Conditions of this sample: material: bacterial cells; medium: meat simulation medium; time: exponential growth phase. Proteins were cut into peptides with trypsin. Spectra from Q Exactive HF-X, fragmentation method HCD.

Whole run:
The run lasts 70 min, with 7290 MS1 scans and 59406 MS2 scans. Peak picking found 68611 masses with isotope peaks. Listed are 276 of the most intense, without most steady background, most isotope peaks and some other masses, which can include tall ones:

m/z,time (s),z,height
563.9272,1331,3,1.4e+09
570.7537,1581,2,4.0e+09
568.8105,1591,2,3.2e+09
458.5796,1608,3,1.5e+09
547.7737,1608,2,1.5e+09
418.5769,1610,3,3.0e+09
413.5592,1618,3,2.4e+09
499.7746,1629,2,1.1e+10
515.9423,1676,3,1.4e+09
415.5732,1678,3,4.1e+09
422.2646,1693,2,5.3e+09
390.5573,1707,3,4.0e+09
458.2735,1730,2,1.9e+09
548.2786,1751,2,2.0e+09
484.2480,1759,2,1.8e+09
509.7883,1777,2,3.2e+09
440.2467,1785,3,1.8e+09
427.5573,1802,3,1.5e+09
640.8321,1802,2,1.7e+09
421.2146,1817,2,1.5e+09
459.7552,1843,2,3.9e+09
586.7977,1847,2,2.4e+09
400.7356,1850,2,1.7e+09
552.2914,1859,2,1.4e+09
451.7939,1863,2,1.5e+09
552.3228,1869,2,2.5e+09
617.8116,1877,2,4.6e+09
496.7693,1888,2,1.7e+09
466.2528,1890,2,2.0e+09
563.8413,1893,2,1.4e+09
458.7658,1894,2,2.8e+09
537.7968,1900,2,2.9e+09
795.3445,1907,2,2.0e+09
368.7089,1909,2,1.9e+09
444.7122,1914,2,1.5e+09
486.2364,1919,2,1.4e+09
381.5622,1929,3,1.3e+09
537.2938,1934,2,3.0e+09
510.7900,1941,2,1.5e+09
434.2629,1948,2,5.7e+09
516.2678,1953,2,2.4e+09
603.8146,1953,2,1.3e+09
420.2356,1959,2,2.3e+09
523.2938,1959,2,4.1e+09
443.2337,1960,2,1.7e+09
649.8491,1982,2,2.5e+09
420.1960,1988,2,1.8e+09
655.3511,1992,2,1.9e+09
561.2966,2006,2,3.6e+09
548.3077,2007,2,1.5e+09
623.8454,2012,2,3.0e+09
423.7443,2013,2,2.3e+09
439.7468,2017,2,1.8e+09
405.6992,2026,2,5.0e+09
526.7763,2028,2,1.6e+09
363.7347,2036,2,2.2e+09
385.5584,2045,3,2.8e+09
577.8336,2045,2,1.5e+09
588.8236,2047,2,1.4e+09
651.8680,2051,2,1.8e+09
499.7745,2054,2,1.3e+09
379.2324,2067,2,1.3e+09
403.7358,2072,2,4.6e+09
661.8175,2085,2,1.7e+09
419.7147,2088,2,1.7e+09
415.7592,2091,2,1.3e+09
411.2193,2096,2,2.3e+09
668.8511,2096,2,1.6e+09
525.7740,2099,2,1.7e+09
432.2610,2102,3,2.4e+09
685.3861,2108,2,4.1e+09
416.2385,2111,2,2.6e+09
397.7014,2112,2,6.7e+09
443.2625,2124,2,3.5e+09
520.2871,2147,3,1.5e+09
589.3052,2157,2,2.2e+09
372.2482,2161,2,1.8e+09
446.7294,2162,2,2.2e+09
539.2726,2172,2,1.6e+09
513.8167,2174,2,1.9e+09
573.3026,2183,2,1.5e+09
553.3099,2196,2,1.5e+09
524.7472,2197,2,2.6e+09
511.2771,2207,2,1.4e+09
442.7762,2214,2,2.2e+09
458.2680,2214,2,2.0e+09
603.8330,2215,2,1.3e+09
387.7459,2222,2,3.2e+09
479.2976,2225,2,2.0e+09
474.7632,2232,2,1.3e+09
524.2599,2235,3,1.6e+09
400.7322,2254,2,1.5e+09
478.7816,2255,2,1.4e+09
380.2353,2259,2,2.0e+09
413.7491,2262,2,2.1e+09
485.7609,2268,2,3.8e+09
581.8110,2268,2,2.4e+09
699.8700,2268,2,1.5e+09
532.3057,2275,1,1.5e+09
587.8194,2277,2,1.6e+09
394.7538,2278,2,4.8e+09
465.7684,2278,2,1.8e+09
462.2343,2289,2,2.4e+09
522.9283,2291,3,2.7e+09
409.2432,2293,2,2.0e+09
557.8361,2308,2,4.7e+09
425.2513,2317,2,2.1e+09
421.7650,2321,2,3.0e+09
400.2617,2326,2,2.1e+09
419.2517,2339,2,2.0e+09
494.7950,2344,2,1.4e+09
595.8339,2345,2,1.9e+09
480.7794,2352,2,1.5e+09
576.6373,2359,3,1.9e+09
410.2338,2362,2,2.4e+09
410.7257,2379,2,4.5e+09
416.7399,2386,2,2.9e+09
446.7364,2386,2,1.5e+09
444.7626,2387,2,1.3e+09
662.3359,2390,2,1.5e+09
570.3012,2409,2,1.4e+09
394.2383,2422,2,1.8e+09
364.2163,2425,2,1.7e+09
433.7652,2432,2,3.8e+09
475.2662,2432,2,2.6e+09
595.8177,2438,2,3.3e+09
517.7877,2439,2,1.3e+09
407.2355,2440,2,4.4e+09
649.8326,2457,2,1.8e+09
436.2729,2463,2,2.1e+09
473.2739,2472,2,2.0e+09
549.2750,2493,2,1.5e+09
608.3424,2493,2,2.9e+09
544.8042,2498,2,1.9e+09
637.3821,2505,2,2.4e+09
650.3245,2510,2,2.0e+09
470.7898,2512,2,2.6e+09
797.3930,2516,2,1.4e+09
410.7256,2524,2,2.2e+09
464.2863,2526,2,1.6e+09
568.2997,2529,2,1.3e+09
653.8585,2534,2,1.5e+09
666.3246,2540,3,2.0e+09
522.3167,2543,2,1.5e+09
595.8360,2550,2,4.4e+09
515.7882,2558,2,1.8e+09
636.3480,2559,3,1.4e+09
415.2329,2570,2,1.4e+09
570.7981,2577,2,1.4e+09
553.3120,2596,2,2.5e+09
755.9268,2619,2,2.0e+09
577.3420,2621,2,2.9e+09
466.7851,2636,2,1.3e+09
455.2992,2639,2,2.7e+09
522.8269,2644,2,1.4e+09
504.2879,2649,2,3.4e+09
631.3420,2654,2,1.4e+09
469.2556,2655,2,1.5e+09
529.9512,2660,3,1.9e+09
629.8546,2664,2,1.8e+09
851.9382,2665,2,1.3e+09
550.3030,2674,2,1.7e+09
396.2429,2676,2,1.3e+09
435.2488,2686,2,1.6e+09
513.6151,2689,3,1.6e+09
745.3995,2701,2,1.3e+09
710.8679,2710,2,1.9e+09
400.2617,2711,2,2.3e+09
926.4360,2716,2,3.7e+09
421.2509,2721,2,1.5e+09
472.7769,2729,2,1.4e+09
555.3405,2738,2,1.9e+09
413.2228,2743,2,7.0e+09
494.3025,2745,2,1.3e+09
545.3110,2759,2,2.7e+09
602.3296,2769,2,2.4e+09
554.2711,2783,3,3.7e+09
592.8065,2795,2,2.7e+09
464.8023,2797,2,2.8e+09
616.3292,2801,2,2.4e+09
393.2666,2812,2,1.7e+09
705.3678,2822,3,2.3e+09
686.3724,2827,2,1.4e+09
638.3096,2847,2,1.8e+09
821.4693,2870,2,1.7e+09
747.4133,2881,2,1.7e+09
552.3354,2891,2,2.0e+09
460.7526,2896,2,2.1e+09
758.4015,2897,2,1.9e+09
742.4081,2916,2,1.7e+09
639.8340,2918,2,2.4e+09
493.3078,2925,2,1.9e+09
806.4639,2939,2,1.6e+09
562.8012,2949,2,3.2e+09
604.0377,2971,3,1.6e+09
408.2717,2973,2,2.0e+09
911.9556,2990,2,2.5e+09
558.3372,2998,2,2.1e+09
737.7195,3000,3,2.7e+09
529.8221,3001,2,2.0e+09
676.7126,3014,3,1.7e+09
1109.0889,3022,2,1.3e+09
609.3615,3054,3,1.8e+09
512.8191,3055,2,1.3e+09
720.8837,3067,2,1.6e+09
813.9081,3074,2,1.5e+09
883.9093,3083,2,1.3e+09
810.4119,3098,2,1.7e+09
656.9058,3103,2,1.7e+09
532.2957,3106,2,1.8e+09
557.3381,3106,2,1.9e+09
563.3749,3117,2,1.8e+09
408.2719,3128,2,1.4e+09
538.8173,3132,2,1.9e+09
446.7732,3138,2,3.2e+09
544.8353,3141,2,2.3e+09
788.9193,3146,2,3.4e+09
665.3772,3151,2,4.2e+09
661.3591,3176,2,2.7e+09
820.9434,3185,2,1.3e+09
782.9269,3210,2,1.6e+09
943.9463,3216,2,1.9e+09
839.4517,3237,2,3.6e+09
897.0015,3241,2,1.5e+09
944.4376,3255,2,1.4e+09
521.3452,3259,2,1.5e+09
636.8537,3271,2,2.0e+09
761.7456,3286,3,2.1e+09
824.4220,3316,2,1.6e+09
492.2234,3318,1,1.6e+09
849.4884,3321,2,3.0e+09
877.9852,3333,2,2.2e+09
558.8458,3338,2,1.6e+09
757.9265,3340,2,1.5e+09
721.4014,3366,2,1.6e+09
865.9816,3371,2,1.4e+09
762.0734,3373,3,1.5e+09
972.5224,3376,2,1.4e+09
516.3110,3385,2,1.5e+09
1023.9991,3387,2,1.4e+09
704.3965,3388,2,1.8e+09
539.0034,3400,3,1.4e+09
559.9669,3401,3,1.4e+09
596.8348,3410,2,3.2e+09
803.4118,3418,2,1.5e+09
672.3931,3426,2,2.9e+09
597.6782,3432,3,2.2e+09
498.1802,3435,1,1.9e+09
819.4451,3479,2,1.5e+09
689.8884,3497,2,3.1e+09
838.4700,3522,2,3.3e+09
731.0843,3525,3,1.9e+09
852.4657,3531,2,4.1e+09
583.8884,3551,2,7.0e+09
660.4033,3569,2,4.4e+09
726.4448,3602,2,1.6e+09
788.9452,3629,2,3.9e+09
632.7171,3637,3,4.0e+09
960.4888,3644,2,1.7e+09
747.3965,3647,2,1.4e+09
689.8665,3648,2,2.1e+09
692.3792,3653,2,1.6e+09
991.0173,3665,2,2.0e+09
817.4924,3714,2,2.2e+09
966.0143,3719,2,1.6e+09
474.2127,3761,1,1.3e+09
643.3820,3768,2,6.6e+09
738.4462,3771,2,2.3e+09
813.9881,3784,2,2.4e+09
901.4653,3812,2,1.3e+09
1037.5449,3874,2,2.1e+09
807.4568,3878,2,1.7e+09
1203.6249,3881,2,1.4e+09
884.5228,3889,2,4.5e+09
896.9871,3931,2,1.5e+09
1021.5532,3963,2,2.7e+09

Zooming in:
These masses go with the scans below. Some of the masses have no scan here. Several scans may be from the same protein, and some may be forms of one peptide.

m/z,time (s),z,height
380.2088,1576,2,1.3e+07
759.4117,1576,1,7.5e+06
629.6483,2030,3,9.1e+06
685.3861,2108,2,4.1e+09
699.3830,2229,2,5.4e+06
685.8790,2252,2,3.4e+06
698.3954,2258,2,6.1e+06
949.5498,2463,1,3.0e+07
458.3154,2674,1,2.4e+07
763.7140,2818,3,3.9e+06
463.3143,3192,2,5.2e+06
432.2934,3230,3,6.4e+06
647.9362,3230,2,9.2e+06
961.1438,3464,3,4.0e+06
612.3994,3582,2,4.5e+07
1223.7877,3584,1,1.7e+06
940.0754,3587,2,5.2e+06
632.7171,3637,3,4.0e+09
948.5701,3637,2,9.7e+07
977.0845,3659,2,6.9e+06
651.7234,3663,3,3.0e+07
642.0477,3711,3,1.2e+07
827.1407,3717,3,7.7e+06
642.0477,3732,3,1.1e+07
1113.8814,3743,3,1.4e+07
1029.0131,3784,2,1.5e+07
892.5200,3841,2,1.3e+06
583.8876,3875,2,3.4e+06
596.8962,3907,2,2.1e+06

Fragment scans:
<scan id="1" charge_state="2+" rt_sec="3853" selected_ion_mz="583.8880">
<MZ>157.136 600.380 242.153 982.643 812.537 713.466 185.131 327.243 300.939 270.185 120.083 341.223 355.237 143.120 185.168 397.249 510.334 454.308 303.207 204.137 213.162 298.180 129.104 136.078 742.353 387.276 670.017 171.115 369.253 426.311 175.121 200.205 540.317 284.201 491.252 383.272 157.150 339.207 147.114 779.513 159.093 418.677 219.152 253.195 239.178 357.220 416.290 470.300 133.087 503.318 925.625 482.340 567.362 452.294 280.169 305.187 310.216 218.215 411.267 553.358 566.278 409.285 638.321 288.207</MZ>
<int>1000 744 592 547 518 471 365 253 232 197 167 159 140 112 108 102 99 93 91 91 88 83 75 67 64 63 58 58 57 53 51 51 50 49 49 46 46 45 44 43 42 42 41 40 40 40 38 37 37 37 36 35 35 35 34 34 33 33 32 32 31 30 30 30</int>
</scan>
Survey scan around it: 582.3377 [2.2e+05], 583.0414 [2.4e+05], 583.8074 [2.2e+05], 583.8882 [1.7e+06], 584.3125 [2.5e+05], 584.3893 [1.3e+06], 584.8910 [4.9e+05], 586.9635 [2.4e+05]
Peptide: AIGLVLPSLVGK
Probability: 0.99
Annotation:
ion	m/z
y1-H2O	129.104
int. IG-CO	143.120
y1	147.114
a2	157.136
int. IG	171.115
b2	185.131
int. LV-CO	185.168
y2	204.137
int. LV	213.162
b3	242.153
int. GLV	270.185
int. LPS-H2O	280.169
int. IGL	284.201
int. LPS	298.180
y3	303.207
int. VLP	310.216
a4	327.243
b4	355.237
int. SLVG	357.220
int. IGLV	383.272
int. VLPS	397.249
int. LPSL	411.267
y4	416.290
a5	426.311
b5	454.308
y6	600.380
y7	713.466
y8	812.537
y9	925.625
y10	982.643

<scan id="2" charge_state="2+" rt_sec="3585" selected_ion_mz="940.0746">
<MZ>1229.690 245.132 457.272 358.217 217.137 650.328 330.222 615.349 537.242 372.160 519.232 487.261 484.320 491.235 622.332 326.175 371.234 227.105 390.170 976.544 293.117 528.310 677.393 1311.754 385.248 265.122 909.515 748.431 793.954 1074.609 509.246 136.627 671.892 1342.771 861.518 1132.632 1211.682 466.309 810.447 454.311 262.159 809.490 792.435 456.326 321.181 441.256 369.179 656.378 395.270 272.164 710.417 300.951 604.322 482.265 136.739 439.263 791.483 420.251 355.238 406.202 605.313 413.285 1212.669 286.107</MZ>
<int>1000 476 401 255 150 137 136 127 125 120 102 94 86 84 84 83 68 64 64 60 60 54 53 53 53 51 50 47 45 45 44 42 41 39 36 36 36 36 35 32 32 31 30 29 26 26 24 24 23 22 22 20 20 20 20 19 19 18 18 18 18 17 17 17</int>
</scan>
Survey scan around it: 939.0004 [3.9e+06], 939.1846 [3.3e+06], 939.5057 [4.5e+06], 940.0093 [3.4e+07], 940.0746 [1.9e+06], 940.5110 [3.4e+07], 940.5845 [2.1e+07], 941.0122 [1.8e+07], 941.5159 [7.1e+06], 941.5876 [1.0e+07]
Peptide: not identified

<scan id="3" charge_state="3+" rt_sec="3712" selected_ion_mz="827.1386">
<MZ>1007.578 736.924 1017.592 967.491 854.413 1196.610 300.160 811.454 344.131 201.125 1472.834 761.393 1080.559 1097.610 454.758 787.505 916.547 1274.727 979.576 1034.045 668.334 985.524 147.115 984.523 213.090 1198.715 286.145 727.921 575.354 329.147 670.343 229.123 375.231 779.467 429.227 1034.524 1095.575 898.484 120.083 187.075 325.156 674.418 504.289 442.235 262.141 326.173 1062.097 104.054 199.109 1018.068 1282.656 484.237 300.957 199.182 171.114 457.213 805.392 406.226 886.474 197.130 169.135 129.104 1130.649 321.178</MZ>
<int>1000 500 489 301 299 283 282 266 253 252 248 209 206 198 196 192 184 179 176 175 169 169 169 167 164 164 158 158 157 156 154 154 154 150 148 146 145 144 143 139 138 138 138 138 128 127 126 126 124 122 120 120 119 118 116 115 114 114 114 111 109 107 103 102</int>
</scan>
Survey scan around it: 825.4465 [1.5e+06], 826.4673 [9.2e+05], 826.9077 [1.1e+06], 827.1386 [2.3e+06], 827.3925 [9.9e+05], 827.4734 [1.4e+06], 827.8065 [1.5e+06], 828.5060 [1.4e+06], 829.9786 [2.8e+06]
Peptide: LDGAAQRVPVPTGSLTELVTVLDK
Probability: 0.90
Annotation:
ion	m/z
y1-H2O	129.104
y1	147.115
int. VP-CO	169.135
int. PT-CO	171.114
int. VP	197.130
int. PT	199.109
a2	201.125
b2	229.123
y2	262.141
b3	286.145
y3	375.231
b8(2+)	406.226
b9(2+)	454.758
b10(2+)	504.289
y5	575.354
y6	674.418
y14-H2O(2+)	727.921
y14(2+)	736.924
y7	787.505
b8	811.454
y8	916.547
a10	979.576
b10	1007.578
y9	1017.592
y19-NH3(2+)	1018.068
y20(2+)	1062.097
y12	1274.727
y14	1472.834
Likely co-fragmented peptide: MPDITQIWFEASSK, 2+, precursor 826.91. Ions: y3 321.178, b3 344.131, y6 668.334, y7 854.413, y10 1196.610

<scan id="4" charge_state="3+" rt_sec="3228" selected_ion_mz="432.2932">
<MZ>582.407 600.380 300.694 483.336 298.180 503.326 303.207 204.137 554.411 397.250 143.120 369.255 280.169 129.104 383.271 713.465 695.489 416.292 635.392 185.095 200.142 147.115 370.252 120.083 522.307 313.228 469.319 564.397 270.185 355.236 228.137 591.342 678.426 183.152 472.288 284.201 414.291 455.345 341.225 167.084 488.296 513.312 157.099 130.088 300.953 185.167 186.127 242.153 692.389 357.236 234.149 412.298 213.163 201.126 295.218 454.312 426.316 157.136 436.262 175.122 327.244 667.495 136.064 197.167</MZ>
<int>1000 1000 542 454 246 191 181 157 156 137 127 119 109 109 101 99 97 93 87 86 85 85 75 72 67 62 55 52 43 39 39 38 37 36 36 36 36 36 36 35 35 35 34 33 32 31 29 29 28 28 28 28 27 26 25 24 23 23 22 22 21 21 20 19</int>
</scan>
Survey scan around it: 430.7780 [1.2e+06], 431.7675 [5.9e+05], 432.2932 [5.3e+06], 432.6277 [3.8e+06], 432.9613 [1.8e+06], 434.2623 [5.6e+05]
Compared with scan 1, the neutral mass is about 128.10 Da heavier. The peaks in common include scan 1's y1, y2, y3, y4, y6 and y7. Shifted by that mass: that scan's b2 to 313.228 (b3 here), b3 to 370.252 (b4 here), b4 to 483.336 (b5 here), b5 to 582.407 (b6 here).
Peptide: KAIGLVLPSLVGK
Probability: 0.99
Annotation:
ion	m/z
y1-H2O	129.104
y1-NH3	130.088
y1	147.115
int. VG	157.099
int. PS-H2O	167.084
int. PS	185.095
int. LV-CO	185.167
y2-H2O	186.127
b2	200.142
int. SL	201.126
y2	204.137
int. LV	213.163
int. AIG	242.153
int. GLV	270.185
int. LPS-H2O	280.169
int. IGL	284.201
b3-H2O	295.218
int. LPS	298.180
y6(2+)	300.694
y3	303.207
b3	313.228
int. AIGL	355.236
y7(2+)	357.236
b4	370.252
int. IGLV	383.271
int. VLPS	397.250
y4	416.292
y9-H2O(2+)	454.312
b5	483.336
y5	503.326
a6	554.411
b6-H2O	564.397
b6	582.407
y6	600.380
a7	667.495
b7	695.489
y7	713.465

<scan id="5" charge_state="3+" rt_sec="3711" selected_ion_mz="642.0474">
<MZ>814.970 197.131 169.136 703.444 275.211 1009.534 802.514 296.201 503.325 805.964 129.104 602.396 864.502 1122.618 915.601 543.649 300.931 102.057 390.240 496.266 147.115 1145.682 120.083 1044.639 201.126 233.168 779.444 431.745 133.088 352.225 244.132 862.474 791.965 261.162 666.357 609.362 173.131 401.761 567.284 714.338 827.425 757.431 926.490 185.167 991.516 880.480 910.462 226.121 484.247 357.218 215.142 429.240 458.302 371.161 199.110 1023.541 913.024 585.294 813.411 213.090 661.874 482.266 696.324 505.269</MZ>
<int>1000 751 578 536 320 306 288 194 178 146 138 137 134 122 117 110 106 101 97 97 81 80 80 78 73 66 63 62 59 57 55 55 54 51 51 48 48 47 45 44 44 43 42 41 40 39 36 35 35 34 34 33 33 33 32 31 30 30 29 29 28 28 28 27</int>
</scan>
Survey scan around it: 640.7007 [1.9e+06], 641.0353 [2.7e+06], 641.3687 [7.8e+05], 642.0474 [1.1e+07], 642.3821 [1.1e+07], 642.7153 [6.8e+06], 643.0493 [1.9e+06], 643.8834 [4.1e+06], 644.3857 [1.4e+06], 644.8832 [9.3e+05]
Peptide: VPVPTGS[Formyl]LTELVTVLDKK
Probability: 0.65
Alternatives: VPVPT[Formyl]GSLTELVTVLDKK (0.25)
Annotation (top candidate):
ion	m/z
Imm-E	102.057
y1-H2O	129.104
y1	147.115
a2	169.136
int. VT-CO	173.131
b2	197.131
int. PT	199.110
int. VT	201.126
int. LT	215.142
int. DK	244.132
y2	275.211
b3	296.201
y6(2+)	352.225
int. LDK	357.218
int. PTGS[Formyl]	371.161
y3	390.240
y7(2+)	401.761
int. TVLD	429.240
y8(2+)	458.302
int. PTGS[Formyl]L	484.247
y4	503.325
y15(3+)	543.649
int. PVPTGS[Formyl]	567.284
int. PTGS[Formyl]LT	585.294
y5	602.396
b7	666.357
y6	703.444
y14-H2O(2+)	757.431
b8	779.444
y7	802.514
y15-H2O(2+)	805.964
y15(2+)	814.970
b9-H2O	862.474
y16(2+)	864.502
y17(2+)	913.024
y8	915.601
b10-H2O	991.516
b10	1009.534
y9	1044.639
b11	1122.618

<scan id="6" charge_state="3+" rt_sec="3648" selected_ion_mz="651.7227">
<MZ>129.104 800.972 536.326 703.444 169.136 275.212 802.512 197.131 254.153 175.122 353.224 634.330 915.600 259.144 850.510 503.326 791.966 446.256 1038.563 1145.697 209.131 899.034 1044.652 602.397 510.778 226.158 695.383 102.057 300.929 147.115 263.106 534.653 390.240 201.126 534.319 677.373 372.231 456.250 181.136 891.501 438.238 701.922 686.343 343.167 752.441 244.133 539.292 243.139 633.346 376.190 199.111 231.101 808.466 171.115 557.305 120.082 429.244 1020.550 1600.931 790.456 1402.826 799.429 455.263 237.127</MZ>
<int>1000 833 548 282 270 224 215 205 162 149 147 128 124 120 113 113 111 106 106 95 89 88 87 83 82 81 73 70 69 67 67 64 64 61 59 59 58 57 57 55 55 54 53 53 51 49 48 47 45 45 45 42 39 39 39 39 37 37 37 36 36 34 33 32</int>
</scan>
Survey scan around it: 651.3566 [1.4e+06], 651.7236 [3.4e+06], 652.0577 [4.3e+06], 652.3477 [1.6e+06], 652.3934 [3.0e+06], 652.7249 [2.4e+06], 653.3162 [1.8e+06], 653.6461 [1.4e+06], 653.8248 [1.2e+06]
Peptide: [Carbamidomethyl]-VPVPTGSLTELVTVLDKK
Probability: 0.80
Annotation:
ion	m/z
Imm-E	102.057
a1	129.104
y1	147.115
int. PV-CO	169.136
int. PT-CO	171.115
int. PV	197.131
int. PT	199.111
int. SL	201.126
a2	226.158
int. TE	231.101
int. EL	243.139
int. DK	244.133
b2	254.153
y2	275.212
int. PTGS	343.167
b3	353.224
y3-H2O	372.231
y3	390.240
int. TVLD	429.244
int. PTGSL	456.250
y4	503.326
y15(3+)	534.319
y15(3+) M+1	534.653
int. PVPTGS	539.292
y5	602.397
b7-H2O	677.373
b7	695.383
y13(2+)	701.922
y6	703.444
y14(2+)	752.441
b8-H2O	790.456
y15-H2O(2+)	791.966
y15(2+)	800.972
y7	802.512
b8	808.466
y16(2+)	850.510
b9-H2O	891.501
y17(2+)	899.034
y8	915.600
b10-H2O	1020.550
b10	1038.563
y9	1044.652
y10	1145.697
y13	1402.826
y15	1600.931

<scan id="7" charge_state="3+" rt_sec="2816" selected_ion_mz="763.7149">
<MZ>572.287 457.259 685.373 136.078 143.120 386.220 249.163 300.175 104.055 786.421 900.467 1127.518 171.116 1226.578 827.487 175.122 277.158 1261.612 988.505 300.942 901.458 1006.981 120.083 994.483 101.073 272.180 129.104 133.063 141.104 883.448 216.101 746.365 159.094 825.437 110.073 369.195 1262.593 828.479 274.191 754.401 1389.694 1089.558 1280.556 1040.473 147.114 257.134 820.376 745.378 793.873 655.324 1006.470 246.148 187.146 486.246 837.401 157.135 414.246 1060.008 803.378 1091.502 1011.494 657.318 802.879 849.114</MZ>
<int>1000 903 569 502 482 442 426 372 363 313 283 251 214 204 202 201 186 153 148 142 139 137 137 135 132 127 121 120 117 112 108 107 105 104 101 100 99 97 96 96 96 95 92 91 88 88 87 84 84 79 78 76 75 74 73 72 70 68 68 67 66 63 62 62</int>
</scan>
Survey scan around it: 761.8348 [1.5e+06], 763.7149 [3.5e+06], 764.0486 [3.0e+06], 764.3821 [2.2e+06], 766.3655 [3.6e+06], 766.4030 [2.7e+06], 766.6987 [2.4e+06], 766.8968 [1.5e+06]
Peptide: GLMTTIHAYTGDQNTLDAPNR
Probability: 0.99
Annotation:
ion	m/z
Imm-Q	101.073
Imm-M	104.055
Imm-H	110.073
Imm-Y	136.078
a2	143.120
b2	171.116
y1	175.122
int. NT	216.101
y3-NH3	369.195
y3	386.220
y4	457.259
b5-H2O	486.246
y5	572.287
y6	685.373
b7	754.401
y7	786.421
b15-H2O(2+)	793.873
b15(2+)	802.879
b15(2+) M+1	803.378
b8	825.437
y8-NH3	883.448
y8	900.467
b9	988.505
y18(2+)	994.483
y9-NH3	1011.494
y19(2+)	1060.008
b10	1089.558
b12	1261.612

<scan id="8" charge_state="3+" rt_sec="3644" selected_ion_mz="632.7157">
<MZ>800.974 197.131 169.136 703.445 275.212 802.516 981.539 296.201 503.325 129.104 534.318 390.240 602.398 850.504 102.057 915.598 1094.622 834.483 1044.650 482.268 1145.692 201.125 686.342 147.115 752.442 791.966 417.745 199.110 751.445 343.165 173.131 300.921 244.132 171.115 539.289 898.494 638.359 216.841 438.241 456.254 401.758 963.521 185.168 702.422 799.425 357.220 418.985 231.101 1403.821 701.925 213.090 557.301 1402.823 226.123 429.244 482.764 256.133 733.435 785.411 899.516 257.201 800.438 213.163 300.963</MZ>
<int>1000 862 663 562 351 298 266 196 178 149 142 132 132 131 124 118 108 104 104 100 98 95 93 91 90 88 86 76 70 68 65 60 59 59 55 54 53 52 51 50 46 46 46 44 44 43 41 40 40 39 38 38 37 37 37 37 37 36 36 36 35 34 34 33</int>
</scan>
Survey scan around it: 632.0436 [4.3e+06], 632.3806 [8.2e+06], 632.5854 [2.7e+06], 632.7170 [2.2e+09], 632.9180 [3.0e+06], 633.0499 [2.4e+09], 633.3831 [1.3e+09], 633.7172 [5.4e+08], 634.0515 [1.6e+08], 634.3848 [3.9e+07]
Peptide: VPVPTGSLTELVTVLDKK
Probability: 0.98
Annotation:
ion	m/z
Imm-E	102.057
y1-H2O	129.104
y1	147.115
a2	169.136
int. PT-CO	171.115
int. SL-CO	173.131
int. LV-CO	185.168
b2	197.131
int. PT	199.110
int. SL	201.125
int. TE-H2O	213.090
int. LV	213.163
int. TE	231.101
int. DK	244.132
int. PTG	256.133
y2-H2O	257.201
y2	275.212
b3	296.201
int. PTGS	343.165
int. LDK	357.220
y3	390.240
y7(2+)	401.758
int. PTGSL	456.254
y4	503.325
y15(3+)	534.318
int. PVPTGS	539.289
int. PTGSLT	557.301
y5	602.398
b7	638.359
y13(2+)	701.925
y13(2+) M+1	702.422
y6	703.445
b8-H2O	733.435
b8	751.445
y14(2+)	752.442
y15-H2O(2+)	791.966
y15(2+)	800.974
y7	802.516
b9-H2O	834.483
y16(2+)	850.504
y8	915.598
b10-H2O	963.521
b10	981.539
y9	1044.650
b11	1094.622
y10	1145.692
y13	1402.823
y13 M+1	1403.821

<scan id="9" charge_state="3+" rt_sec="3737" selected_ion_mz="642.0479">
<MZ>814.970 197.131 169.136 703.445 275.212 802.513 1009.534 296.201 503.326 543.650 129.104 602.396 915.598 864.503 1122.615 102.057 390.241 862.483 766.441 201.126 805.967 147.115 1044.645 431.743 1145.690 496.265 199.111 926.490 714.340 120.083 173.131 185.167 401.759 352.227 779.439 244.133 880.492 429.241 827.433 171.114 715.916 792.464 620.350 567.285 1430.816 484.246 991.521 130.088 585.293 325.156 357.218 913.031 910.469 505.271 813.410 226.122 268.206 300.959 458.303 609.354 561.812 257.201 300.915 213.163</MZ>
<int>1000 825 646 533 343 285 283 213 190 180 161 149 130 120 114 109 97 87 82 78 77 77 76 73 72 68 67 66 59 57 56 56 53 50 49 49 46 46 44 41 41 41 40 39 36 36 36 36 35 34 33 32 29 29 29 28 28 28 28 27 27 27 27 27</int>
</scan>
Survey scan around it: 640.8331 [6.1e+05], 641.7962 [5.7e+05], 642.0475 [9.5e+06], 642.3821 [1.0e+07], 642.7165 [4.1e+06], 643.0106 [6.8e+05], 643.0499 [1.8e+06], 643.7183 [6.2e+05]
Relative to scan 8, this peptide measures about 28.00 Da heavier. Recurring here: that scan's y4, y5, y6, y7, y7(2+), y8, y9 and y10. Moved by the same mass, divided by the ion's charge: that scan's b8 to 779.439, b10 to 1009.534, b11 to 1122.615, y13 to 1430.816, y13(2+) to 715.916.
Peptide: VPVPTGS[Formyl]LTELVTVLDKK
Probability: 0.75
Annotation:
ion	m/z
Imm-E	102.057
y1-H2O	129.104
y1-NH3	130.088
y1	147.115
a2	169.136
int. PT-CO	171.114
int. VT-CO	173.131
int. LV-CO	185.167
b2	197.131
int. PT	199.111
int. VT	201.126
int. LV	213.163
int. DK	244.133
y2-H2O	257.201
a3	268.206
y2	275.212
b3	296.201
y6(2+)	352.227
int. LDK	357.218
y3	390.241
y7(2+)	401.759
int. TVLD	429.241
y8(2+)	458.303
int. PTGS[Formyl]L	484.246
y4	503.326
y15(3+)	543.650
int. PVPTGS[Formyl]	567.285
int. PTGS[Formyl]LT	585.293
y5	602.396
y6	703.445
y13(2+)	715.916
y14(2+)	766.441
b8	779.439
y7	802.513
y15-H2O(2+)	805.967
y15(2+)	814.970
b9-H2O	862.483
y16(2+)	864.503
b9	880.492
y17(2+)	913.031
y8	915.598
b10-H2O	991.521
b10	1009.534
y9	1044.645
b11	1122.615
y10	1145.690
y13	1430.816

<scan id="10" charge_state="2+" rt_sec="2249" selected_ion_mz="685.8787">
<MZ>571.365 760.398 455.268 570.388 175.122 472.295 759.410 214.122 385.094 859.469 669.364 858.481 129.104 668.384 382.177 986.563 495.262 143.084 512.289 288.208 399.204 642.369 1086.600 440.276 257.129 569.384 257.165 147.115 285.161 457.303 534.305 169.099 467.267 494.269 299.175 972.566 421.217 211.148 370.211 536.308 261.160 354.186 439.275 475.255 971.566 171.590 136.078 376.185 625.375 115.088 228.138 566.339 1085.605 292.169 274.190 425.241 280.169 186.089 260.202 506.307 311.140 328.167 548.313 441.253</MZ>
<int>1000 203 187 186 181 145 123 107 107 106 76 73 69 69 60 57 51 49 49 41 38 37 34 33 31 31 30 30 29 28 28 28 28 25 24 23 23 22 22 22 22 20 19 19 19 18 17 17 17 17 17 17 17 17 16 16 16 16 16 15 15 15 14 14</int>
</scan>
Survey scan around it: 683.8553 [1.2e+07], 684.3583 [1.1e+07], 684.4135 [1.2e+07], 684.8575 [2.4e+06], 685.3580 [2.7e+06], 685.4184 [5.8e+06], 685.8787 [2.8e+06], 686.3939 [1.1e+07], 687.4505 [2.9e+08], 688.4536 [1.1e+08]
Peptide: AAAANIVPN[Deamidated]TTGAAK
Probability: 0.90
Alternatives: AAAANIVPNTTGAAK picked at isotope +1 (0.05)
Annotation (top candidate):
ion	m/z
a2	115.088
y1-H2O	129.104
b2	143.084
y1	147.115
b3	214.122
int. AAN	257.129
a4	257.165
b4	285.161
int. ANI	299.175
int. AAAN	328.167
b5-NH3	382.177
b5	399.204
b6-NH3	495.262
b6	512.289
y6	548.313
y8	760.398
y9	859.469
y11	1086.600

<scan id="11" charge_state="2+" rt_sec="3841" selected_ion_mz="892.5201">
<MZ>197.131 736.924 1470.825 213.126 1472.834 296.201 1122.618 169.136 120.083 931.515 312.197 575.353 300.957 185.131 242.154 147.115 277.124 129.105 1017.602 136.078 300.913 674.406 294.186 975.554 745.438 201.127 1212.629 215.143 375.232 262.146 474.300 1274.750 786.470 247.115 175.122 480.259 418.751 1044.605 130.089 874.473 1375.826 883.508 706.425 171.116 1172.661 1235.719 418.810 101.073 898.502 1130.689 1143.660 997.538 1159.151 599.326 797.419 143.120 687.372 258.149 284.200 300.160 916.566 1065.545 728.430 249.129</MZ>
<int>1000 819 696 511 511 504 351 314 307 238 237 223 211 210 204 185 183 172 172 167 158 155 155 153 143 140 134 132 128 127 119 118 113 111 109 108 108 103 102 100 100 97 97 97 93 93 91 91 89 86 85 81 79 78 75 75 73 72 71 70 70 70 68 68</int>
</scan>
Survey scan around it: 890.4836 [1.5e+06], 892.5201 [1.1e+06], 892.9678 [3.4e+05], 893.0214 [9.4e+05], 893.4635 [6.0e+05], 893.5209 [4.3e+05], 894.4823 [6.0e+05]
Relative to scan 3, this peptide measures about 695.37 Da lighter. The peaks in common include scan 3's y1, y2, y3, y5, y9, y12, y14 and y14(2+).
Peptide: VP[Oxidation]VPTGSLTELVTVLDK
Probability: 0.75
Annotation:
ion	m/z
y1-H2O	129.105
y1-NH3	130.089
y1	147.115
a2	185.131
b2	213.126
int. GSL	258.149
y2	262.146
a3	284.200
b3-H2O	294.186
b3	312.197
y3	375.232
y4	474.300
y5	575.353
y14(2+)	736.924
y15(2+)	786.470
prec-H2O(2+)	883.508
b10	997.538
y9	1017.602
y10	1130.689
y12	1274.750
y14	1472.834

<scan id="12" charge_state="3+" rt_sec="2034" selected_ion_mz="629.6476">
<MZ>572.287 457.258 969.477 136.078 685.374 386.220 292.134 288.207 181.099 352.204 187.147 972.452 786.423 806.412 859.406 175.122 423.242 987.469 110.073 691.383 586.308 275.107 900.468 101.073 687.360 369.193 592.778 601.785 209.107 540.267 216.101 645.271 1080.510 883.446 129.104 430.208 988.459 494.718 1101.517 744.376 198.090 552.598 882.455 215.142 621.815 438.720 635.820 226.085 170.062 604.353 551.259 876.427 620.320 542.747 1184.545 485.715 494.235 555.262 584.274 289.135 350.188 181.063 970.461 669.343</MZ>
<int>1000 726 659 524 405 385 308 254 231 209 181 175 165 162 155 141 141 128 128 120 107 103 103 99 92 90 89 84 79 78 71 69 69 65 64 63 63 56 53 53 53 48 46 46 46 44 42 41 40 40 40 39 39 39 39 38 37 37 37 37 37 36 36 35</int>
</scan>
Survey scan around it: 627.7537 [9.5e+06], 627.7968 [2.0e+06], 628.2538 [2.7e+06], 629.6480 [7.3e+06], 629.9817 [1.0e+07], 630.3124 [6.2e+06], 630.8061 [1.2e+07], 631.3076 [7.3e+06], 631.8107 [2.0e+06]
Against scan 7, the neutral mass is about 402.20 Da lighter. Recurring here: scan 7's y1, y3, y4, y5, y6, y7 and y8. Moved by the same mass: scan 7's b7 to 352.204 (b3 here), b8 to 423.242 (b4 here), b9 to 586.308 (b5 here), b10 to 687.360 (b6 here), b12 to 859.406 (b8 here).
Peptide: TIHAYTGDQNTLDAPNR
Probability: 0.99
Annotation:
ion	m/z
Imm-Q	101.073
Imm-H	110.073
Imm-Y	136.078
y1	175.122
a2	187.147
int. NT-H2O	198.090
int. HA	209.107
b2	215.142
int. NT	216.101
b3	352.204
y3-NH3	369.193
y3	386.220
b4	423.242
b8(2+)	430.208
y4	457.258
b9(2+)	494.235
b10-NH3(2+)	542.747
b10(2+)	551.259
y5-NH3	555.262
y5	572.287
b5	586.308
b11-H2O(2+)	592.778
b11(2+)	601.785
b6-H2O	669.343
y6	685.374
b6	687.360
b7	744.376
y7	786.423
b8	859.406
y8-H2O	882.455
y8-NH3	883.446
y8	900.468
b9	987.469
b10	1101.517
b11-H2O	1184.545

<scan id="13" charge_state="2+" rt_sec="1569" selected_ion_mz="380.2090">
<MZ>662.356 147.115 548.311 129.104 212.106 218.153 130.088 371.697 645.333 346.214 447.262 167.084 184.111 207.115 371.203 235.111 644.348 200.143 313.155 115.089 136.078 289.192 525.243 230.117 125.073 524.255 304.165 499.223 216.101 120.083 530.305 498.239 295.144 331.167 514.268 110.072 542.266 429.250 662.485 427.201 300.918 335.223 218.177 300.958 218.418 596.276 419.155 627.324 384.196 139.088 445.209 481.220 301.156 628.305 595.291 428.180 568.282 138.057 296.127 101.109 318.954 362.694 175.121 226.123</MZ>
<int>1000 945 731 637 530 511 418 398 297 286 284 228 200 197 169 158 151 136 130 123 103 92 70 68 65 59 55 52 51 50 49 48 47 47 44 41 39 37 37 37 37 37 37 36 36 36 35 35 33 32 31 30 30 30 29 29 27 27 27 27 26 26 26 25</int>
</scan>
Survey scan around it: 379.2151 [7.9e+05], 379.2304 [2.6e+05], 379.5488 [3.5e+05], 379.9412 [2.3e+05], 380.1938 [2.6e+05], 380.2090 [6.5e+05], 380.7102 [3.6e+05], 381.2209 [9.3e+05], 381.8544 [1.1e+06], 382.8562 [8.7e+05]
Peptide: PNTTGAAK
Probability: 0.99
Annotation:
ion	m/z
Imm-K	101.109
y1-H2O	129.104
y1-NH3	130.088
y1	147.115
a2	184.111
y2-H2O	200.143
b2	212.106
int. NT	216.101
y2	218.153
int. TGA	230.117
y3	289.192
b3-H2O	295.144
b3-NH3	296.127
int. TGAA	301.156
b3	313.155
int. TTGA	331.167
y4	346.214
prec-H2O(2+)	371.203
prec-NH3(2+)	371.697
y5-H2O	429.250
y5	447.262
a6	514.268
b6-H2O	524.255
b6-NH3	525.243
y6-H2O	530.305
b6	542.266
y6	548.311
b7-H2O	595.291
b7-NH3	596.276
y7-H2O	644.348
y7-NH3	645.333
y7	662.356

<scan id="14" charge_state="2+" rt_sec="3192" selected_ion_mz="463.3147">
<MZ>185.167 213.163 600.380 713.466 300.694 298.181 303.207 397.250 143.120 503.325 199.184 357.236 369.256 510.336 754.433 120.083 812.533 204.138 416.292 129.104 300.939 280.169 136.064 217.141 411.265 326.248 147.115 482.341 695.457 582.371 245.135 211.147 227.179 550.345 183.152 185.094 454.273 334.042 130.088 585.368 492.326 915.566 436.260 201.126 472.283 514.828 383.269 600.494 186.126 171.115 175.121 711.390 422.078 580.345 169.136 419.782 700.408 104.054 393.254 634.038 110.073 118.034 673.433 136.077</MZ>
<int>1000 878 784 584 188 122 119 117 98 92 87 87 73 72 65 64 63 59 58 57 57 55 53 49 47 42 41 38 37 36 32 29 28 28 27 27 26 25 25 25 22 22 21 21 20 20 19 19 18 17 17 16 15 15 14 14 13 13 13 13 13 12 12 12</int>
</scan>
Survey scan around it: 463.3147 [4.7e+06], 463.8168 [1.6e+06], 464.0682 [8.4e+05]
Compared with scan 1, this peptide measures about 241.15 Da lighter. Recurring here: scan 1's y1, y2, y3, y4, y6, y7 and y8. Shifted by that mass: scan 1's b5 to 213.163 (b2 here).
Peptide: LVLPSLVGK
Probability: 0.99
Annotation:
ion	m/z
y1-H2O	129.104
y1-NH3	130.088
y1	147.115
int. LP-CO	183.152
int. PS	185.094
a2	185.167
y2-H2O	186.126
int. SL	201.126
y2	204.138
int. LP	211.147
b2	213.163
int. LPS-H2O	280.169
int. LPS	298.181
y6(2+)	300.694
y3	303.207
b3	326.248
y7(2+)	357.236
int. VLPS	397.250
int. LPSL	411.265
y4	416.292
int. PSLVG	454.273
a5	482.341
b5-H2O	492.326
y5	503.325
b5	510.336
y6-H2O	582.371
y6	600.380
y7-H2O	695.457
y7	713.466
y8	812.533

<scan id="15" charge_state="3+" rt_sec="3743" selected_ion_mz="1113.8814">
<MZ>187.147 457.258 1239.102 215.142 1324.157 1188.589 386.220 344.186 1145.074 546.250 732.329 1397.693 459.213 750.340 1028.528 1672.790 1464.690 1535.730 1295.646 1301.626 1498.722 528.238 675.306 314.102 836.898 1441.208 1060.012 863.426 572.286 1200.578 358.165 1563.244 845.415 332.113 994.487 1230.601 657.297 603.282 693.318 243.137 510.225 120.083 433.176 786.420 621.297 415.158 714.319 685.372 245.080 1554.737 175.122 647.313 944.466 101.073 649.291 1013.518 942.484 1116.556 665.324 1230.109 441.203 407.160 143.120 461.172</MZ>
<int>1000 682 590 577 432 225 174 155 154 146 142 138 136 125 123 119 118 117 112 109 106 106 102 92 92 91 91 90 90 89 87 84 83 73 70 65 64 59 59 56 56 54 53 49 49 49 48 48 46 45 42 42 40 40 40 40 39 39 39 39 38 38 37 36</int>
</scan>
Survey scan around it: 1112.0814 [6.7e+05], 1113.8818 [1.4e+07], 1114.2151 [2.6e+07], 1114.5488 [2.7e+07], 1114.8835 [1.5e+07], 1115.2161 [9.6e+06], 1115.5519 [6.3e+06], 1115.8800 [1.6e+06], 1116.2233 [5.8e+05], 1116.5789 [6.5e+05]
Against scan 7, the neutral mass is about 1050.50 Da heavier. Shared peaks include scan 7's y1, y3, y4, y5, y6, y7, y18(2+) and y19(2+).
Peptide: TLEDSFGITSGLMTTIHAYTGDQNTLDAPNR
Probability: 0.99
Annotation:
ion	m/z
Imm-Q	101.073
Imm-F	120.083
y1	175.122
a2	187.147
b2	215.142
int. LE	243.137
int. ED	245.080
int. EDS-H2O	314.102
int. EDS	332.113
b3	344.186
int. LED	358.165
y3	386.220
int. DSFG	407.160
b4-H2O	441.203
y4	457.258
b4	459.213
b5-H2O	528.238
b5	546.250
y5	572.286
a6	665.324
b6-H2O	675.306
y6	685.372
b6	693.318
b7-H2O	732.329
b7	750.340
y7	786.420
y15(2+)	836.898
b8-H2O	845.415
b8	863.426
y18(2+)	994.487
y9	1028.528
y19(2+)	1060.012
y20(2+)	1116.556
y21(2+)	1145.074
y22(2+)	1188.589
y11	1200.578
y23-H2O(2+)	1230.109
y23-NH3(2+)	1230.601
y23(2+)	1239.102
y24(2+)	1295.646
y12	1301.626
y25(2+)	1324.157
y26(2+)	1397.693
y27(2+)	1441.208
y13	1464.690
y28(2+)	1498.722
y14	1535.730
y29(2+)	1563.244
y15	1672.790

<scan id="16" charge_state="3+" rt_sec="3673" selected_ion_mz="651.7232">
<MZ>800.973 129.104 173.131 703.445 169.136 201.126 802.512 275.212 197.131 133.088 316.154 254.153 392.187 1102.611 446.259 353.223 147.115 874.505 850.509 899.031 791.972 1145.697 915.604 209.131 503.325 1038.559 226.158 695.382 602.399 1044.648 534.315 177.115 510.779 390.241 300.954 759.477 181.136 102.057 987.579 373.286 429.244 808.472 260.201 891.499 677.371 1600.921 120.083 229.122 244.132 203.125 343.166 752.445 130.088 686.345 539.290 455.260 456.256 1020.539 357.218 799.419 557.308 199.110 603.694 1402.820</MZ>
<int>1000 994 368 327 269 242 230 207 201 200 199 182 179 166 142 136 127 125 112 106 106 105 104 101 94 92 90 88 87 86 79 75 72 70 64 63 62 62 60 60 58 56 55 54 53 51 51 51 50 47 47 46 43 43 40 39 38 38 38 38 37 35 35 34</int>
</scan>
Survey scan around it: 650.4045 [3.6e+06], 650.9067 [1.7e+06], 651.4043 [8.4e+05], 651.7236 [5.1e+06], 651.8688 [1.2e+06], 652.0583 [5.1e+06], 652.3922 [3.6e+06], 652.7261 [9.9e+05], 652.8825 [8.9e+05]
Compared with scan 8, the neutral mass is about 57.02 Da heavier. Shared peaks include that scan's y8, y9, y10, y13, y14(2+), y15(2+), y15(3+) and y16(2+). Moved by the same mass: that scan's b2 to 254.153, b3 to 353.223, b7 to 695.382, b8 to 808.472, b10 to 1038.559.
Peptide: [Carbamidomethyl]-VPVPTGSLTELVTVLDKK
Probability: 0.85
Annotation:
ion	m/z
Imm-E	102.057
a1	129.104
y1-NH3	130.088
y1	147.115
int. PV-CO	169.136
int. SL-CO	173.131
int. PV	197.131
int. PT	199.110
int. SL	201.126
a2	226.158
int. LD	229.122
int. DK	244.132
b2	254.153
y2	275.212
int. PTGS	343.166
b3	353.223
int. LDK	357.218
y3	390.241
y4	503.325
y15(3+)	534.315
int. PVPTGS	539.290
y5	602.399
b7-H2O	677.371
b7	695.382
y6	703.445
y14(2+)	752.445
y15-H2O(2+)	791.972
y15(2+)	800.973
y7	802.512
b8	808.472
y16(2+)	850.509
b9-H2O	891.499
y17(2+)	899.031
y8	915.604
b10-H2O	1020.539
b10	1038.559
y9	1044.648
y10	1145.697
y13	1402.820
y15	1600.921

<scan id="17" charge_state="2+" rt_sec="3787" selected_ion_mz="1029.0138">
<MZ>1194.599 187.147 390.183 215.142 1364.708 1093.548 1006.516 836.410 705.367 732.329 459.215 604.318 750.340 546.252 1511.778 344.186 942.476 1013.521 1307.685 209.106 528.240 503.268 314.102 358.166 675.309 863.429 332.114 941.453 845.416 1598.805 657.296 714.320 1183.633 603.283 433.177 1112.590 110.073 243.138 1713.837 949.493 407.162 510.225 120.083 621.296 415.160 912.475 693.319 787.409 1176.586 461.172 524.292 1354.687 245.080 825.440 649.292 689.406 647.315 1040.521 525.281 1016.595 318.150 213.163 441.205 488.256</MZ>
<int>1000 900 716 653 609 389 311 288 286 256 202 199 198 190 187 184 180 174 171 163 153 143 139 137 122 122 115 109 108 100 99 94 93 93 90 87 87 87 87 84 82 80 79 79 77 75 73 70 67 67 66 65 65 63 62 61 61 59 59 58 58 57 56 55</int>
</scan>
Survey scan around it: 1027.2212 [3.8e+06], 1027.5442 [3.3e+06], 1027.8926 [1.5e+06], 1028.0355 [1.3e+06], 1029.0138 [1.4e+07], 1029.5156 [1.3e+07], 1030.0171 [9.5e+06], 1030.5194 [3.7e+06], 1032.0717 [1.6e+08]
Against scan 15, this peptide measures about 1282.61 Da lighter. Recurring here: that scan's b2, b3, b4, b5, b6, b7 and b8. Shifted by that mass: that scan's y15 to 390.183 (y3 here).
Peptide: TLEDSFGITSGLMTTIHAY
Probability: 0.99
Annotation:
ion	m/z
Imm-H	110.073
Imm-F	120.083
a2	187.147
int. HA	209.106
b2	215.142
int. LE	243.138
int. ED	245.080
int. EDS-H2O	314.102
int. EDS	332.114
b3	344.186
int. LED	358.166
y3	390.183
int. DSFG	407.162
b4-H2O	441.205
b4	459.215
y4	503.268
b5-H2O	528.240
b5	546.252
y5	604.318
b6-H2O	675.309
b6	693.319
y6	705.367
b7-H2O	732.329
b7	750.340
y7	836.410
b8-H2O	845.416
b8	863.429
y8	949.493
y9	1006.516
y10	1093.548
y11-H2O	1176.586
y11	1194.599
y12	1307.685
y13	1364.708
y14	1511.778
y15	1598.805
y16	1713.837

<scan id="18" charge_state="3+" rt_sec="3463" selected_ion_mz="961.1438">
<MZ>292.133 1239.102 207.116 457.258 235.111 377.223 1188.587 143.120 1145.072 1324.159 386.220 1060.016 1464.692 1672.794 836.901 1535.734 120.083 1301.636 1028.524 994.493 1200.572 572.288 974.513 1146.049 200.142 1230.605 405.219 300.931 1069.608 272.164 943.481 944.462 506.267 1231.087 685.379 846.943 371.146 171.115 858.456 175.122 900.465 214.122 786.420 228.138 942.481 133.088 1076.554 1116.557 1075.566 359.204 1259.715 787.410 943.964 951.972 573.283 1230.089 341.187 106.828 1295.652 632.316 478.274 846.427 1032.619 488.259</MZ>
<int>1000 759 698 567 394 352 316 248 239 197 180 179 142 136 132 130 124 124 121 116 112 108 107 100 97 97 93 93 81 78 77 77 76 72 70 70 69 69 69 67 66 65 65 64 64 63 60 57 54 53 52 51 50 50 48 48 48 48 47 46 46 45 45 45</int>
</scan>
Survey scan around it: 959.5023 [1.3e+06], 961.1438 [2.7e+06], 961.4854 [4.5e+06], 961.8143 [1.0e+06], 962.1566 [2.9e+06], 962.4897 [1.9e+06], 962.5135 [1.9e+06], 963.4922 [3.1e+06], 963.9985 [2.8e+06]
Relative to scan 15, this peptide measures about 458.21 Da lighter. Shared peaks include that scan's y18(2+), y19(2+), y20(2+), y21(2+), y22(2+), y23(2+), y24(2+) and y25(2+). Shifted by that mass: that scan's b6 to 235.111 (b2 here), b7 to 292.133 (b3 here), b8 to 405.219 (b4 here).
Peptide: SFGITSGLMTTIHAYTGDQNTLDAPNR
Probability: 0.99
Annotation:
ion	m/z
Imm-F	120.083
int. GI-CO	143.120
int. GI	171.115
y1	175.122
a2	207.116
b2	235.111
int. GIT	272.164
b3	292.133
a4	377.223
y3	386.220
b4	405.219
y4	457.258
a5	478.274
b5-H2O	488.259
b5	506.267
y5	572.288
b7-H2O	632.316
y6	685.379
y7	786.420
y15(2+)	836.901
y8	900.465
y17(2+)	943.964
y17(2+) M+1	944.462
y18(2+)	994.493
y9	1028.524
y19(2+)	1060.016
y20(2+)	1116.557
y21(2+)	1145.072
y22(2+)	1188.587
y11	1200.572
y23-NH3(2+)	1230.605
y23(2+)	1239.102
y24(2+)	1295.652
y12	1301.636
y25(2+)	1324.159
y13	1464.692
y14	1535.734
y15	1672.794

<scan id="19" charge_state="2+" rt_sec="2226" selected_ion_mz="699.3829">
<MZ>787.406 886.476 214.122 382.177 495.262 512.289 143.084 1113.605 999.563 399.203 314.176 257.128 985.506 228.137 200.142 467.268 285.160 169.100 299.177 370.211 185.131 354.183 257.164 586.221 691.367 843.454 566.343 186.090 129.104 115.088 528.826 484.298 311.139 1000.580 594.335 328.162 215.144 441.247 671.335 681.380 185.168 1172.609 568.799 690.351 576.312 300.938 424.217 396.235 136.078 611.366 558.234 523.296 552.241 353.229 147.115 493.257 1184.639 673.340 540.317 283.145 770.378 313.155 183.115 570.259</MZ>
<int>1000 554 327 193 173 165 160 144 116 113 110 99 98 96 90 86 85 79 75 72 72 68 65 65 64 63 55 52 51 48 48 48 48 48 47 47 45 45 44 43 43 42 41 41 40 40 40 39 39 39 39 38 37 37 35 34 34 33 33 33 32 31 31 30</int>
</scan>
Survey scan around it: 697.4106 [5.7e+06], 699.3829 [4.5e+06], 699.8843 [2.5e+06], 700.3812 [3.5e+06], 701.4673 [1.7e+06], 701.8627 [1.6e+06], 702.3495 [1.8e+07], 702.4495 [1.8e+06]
Peptide: AAAANIVPNT[Formyl]TGAAK
Probability: 0.45
Alternatives: AAAANIVPNTT[Formyl]GAAK (0.40)
Annotation (top candidate):
ion	m/z
a2	115.088
y1-H2O	129.104
b2	143.084
y1	147.115
int. AN	186.090
y2-H2O	200.142
b3	214.122
int. NI	228.137
int. AAN	257.128
a4	257.164
b4	285.160
int. ANI	299.177
int. AANI	370.211
b5-NH3	382.177
b5	399.203
a6	484.298
b6-NH3	495.262
b6	512.289
int. PNT[Formyl]TGA	570.259
y6	576.312
b7-NH3	594.335
b7	611.366
y7	690.351
y8-NH3	770.378
y8	787.406
y9	886.476
y10	999.563
y11	1113.605
y12	1184.639

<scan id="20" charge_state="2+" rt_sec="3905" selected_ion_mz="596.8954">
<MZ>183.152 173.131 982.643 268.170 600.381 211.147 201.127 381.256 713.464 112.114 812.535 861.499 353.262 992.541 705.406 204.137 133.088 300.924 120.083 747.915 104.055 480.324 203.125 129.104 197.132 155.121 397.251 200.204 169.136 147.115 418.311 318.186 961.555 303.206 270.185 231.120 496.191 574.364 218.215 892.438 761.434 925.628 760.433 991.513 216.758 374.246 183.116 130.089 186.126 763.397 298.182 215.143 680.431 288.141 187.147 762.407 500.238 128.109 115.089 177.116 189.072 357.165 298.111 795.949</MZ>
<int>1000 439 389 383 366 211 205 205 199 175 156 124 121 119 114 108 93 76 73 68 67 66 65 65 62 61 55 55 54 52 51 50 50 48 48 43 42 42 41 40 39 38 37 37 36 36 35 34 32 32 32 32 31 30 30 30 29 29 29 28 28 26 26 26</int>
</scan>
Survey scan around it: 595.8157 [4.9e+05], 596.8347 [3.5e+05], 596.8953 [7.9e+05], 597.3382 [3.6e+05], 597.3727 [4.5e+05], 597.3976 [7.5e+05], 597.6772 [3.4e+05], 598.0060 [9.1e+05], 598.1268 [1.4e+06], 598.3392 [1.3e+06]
Against scan 1, the neutral mass is about 26.01 Da heavier. Recurring here: that scan's y1, y2, y3, y6, y7, y8, y9 and y10. Moved by the same mass: that scan's b2 to 211.147, b3 to 268.170, b4 to 381.256, b5 to 480.324.
Peptide: [Delta:H(2)C(2)]-AIGLVLPSLVGK
Probability: 0.85
Annotation:
ion	m/z
y1-H2O	129.104
y1-NH3	130.089
y1	147.115
int. SL-CO	173.131
int. SL-H2O	183.116
a2	183.152
y2-H2O	186.126
int. SL	201.127
y2	204.137
b2	211.147
b3	268.170
int. GLV	270.185
int. LPS	298.182
y3	303.206
a4	353.262
b4	381.256
int. VLPS	397.251
b5	480.324
y6	600.381
y7	713.464
y8	812.535
y9	925.628
y10	982.643

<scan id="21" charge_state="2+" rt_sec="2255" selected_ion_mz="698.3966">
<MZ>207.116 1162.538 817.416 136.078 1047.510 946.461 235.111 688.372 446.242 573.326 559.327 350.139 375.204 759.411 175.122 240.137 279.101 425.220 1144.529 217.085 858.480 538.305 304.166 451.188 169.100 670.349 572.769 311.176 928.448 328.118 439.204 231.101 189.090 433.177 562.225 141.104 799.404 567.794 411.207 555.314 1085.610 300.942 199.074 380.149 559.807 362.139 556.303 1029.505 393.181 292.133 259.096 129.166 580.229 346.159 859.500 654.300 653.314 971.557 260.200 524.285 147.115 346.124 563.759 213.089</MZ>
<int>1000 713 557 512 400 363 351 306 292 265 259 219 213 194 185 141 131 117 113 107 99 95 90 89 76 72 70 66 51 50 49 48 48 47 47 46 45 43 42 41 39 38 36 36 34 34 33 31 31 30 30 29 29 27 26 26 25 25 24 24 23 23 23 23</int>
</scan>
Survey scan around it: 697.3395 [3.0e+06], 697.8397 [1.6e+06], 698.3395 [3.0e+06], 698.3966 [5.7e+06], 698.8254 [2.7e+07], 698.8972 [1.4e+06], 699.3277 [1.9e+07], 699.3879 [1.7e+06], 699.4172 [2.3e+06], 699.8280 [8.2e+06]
Peptide: [Delta:H(2)C(2)]-AAAANIVPNTTGAAK
Probability: 0.40
Annotation:
ion	m/z
a2	141.104
y1	147.115
b2	169.100
b3	240.137
b4	311.176
b5	425.220
b6	538.305
y8	759.411
y9	858.480
y10	971.557
y11	1085.610

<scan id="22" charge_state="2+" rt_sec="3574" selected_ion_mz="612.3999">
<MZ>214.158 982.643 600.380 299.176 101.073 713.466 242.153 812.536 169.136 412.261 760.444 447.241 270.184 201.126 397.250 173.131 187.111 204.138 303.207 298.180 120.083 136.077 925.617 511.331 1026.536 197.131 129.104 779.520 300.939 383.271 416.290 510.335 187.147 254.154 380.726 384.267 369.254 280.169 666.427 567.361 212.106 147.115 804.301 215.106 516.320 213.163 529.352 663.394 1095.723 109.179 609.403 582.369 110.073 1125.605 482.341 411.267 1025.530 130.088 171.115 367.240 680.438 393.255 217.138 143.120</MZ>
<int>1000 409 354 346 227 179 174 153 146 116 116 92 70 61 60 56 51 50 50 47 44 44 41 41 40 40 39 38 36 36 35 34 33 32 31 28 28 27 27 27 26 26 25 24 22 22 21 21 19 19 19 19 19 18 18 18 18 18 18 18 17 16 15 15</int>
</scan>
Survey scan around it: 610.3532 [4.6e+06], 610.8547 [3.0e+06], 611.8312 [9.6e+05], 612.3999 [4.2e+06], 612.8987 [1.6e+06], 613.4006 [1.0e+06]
Against scan 1, the neutral mass is about 57.02 Da heavier. Shared peaks include scan 1's y2, y3, y4, y6, y7, y8, y9 and y10. Shifted by that mass: that scan's b2 to 242.153, b3 to 299.176, b4 to 412.261, b5 to 511.331.
Peptide: [Carbamidomethyl]-AIGLVLPSLVGK
Probability: 0.85
Annotation:
ion	m/z
a1	101.073
y1-H2O	129.104
y1-NH3	130.088
int. IG-CO	143.120
y1	147.115
int. IG	171.115
int. SL-CO	173.131
y2-NH3	187.111
int. SL	201.126
y2	204.138
int. LV	213.163
a2	214.158
b2	242.153
int. GLV	270.184
int. LPS-H2O	280.169
int. LPS	298.180
b3	299.176
y3	303.207
int. IGLV	383.271
a4	384.267
int. VLPS	397.250
int. LPSL	411.267
b4	412.261
y4	416.290
b5	511.331
y6-H2O	582.369
y6	600.380
y7	713.466
y8	812.536
y9	925.617
y10	982.643
y11	1095.723

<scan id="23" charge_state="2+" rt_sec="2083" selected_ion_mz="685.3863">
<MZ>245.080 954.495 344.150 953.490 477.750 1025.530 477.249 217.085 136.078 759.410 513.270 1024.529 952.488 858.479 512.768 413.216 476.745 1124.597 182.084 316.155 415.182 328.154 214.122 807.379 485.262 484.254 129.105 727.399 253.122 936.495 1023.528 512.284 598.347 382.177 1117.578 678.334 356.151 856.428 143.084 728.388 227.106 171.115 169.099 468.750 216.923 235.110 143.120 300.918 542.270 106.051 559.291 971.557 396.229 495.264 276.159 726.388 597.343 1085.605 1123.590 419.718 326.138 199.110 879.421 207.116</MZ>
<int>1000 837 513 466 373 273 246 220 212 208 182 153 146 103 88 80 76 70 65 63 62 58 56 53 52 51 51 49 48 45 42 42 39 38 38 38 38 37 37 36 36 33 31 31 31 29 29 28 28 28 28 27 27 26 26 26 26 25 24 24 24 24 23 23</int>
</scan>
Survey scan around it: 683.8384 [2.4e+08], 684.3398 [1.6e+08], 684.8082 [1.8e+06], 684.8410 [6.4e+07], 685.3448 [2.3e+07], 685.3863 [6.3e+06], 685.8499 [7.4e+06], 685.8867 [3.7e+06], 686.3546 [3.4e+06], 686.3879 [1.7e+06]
Relative to scan 10, this peptide measures about 0.98 Da lighter. Shared peaks include scan 10's b2, b3 and b6. Shifted by that mass: that scan's y8 to 759.410, y9 to 858.479, y11 to 1085.605.
Peptide: AAAANIVPNTTGAAK
Probability: 0.90
Annotation:
ion	m/z
y1-H2O	129.105
b2	143.084
b3	214.122
b5-NH3	382.177
b6-NH3	495.264
b6	512.284
y8	759.410
y9	858.479
y10	971.557
b11	1024.529
y11	1085.605
Likely co-fragmented peptide: DEVAPEELAHEK, 2+, precursor 683.84. Ions: b2 245.080, y2 276.159, b3 344.150, y3 413.216, y4 484.254, y5 597.343, y6 726.388, y8 952.488, y9 1023.528

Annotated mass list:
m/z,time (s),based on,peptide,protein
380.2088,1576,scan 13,PNTTGAAK,gap
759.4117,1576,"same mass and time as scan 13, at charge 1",PNTTGAAK,gap
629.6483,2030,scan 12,TIHAYTGDQNTLDAPNR,gap
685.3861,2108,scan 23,AAAANIVPNTTGAAK,gap
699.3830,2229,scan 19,AAAANIVPNT[Formyl]TGAAK (site uncertain),gap
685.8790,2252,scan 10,AAAANIVPN[Deamidated]TTGAAK,gap
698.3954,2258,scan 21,[Delta:H(2)C(2)]-AAAANIVPNTTGAAK (only a guess),"gap, if the peptide is right"
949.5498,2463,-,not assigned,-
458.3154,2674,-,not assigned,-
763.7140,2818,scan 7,GLMTTIHAYTGDQNTLDAPNR,gap
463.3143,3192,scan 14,LVLPSLVGK,gap
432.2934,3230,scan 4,KAIGLVLPSLVGK,gap
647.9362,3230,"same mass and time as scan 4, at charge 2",KAIGLVLPSLVGK,gap
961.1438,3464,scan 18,SFGITSGLMTTIHAYTGDQNTLDAPNR,gap
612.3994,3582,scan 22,[Carbamidomethyl]-AIGLVLPSLVGK,gap
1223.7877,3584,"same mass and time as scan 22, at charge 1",[Carbamidomethyl]-AIGLVLPSLVGK,gap
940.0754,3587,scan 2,not assigned,-
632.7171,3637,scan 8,VPVPTGSLTELVTVLDKK,gap
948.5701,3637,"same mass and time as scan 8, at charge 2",VPVPTGSLTELVTVLDKK,gap
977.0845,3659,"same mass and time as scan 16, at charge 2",[Carbamidomethyl]-VPVPTGSLTELVTVLDKK,gap
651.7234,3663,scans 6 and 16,[Carbamidomethyl]-VPVPTGSLTELVTVLDKK,gap
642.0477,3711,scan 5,VPVPTGS[Formyl]LTELVTVLDKK (site uncertain),gap
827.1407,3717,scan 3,LDGAAQRVPVPTGSLTELVTVLDK,gap
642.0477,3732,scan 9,VPVPTGS[Formyl]LTELVTVLDKK (uncertain),"gap, if the peptide is right"
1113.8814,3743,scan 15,TLEDSFGITSGLMTTIHAYTGDQNTLDAPNR,gap
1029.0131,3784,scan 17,TLEDSFGITSGLMTTIHAY,gap
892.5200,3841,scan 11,VP[Oxidation]VPTGSLTELVTVLDK (uncertain),"gap, if the peptide is right"
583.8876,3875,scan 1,AIGLVLPSLVGK,gap
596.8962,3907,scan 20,[Delta:H(2)C(2)]-AIGLVLPSLVGK,gap

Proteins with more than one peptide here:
- Scans 1, 3, 4, 5, 7, 8, 10, 12, 13, 14, 15, 16, 17, 18, 19, 20, 22 and 23: 12 peptides of Glyceraldehyde-3-phosphate dehydrogenase (gap, A0A1D2K175). These scans cover residues 162-192 and 201-252 of its 338 residues. Scans 6, 9, 11 and 21 may belong here too.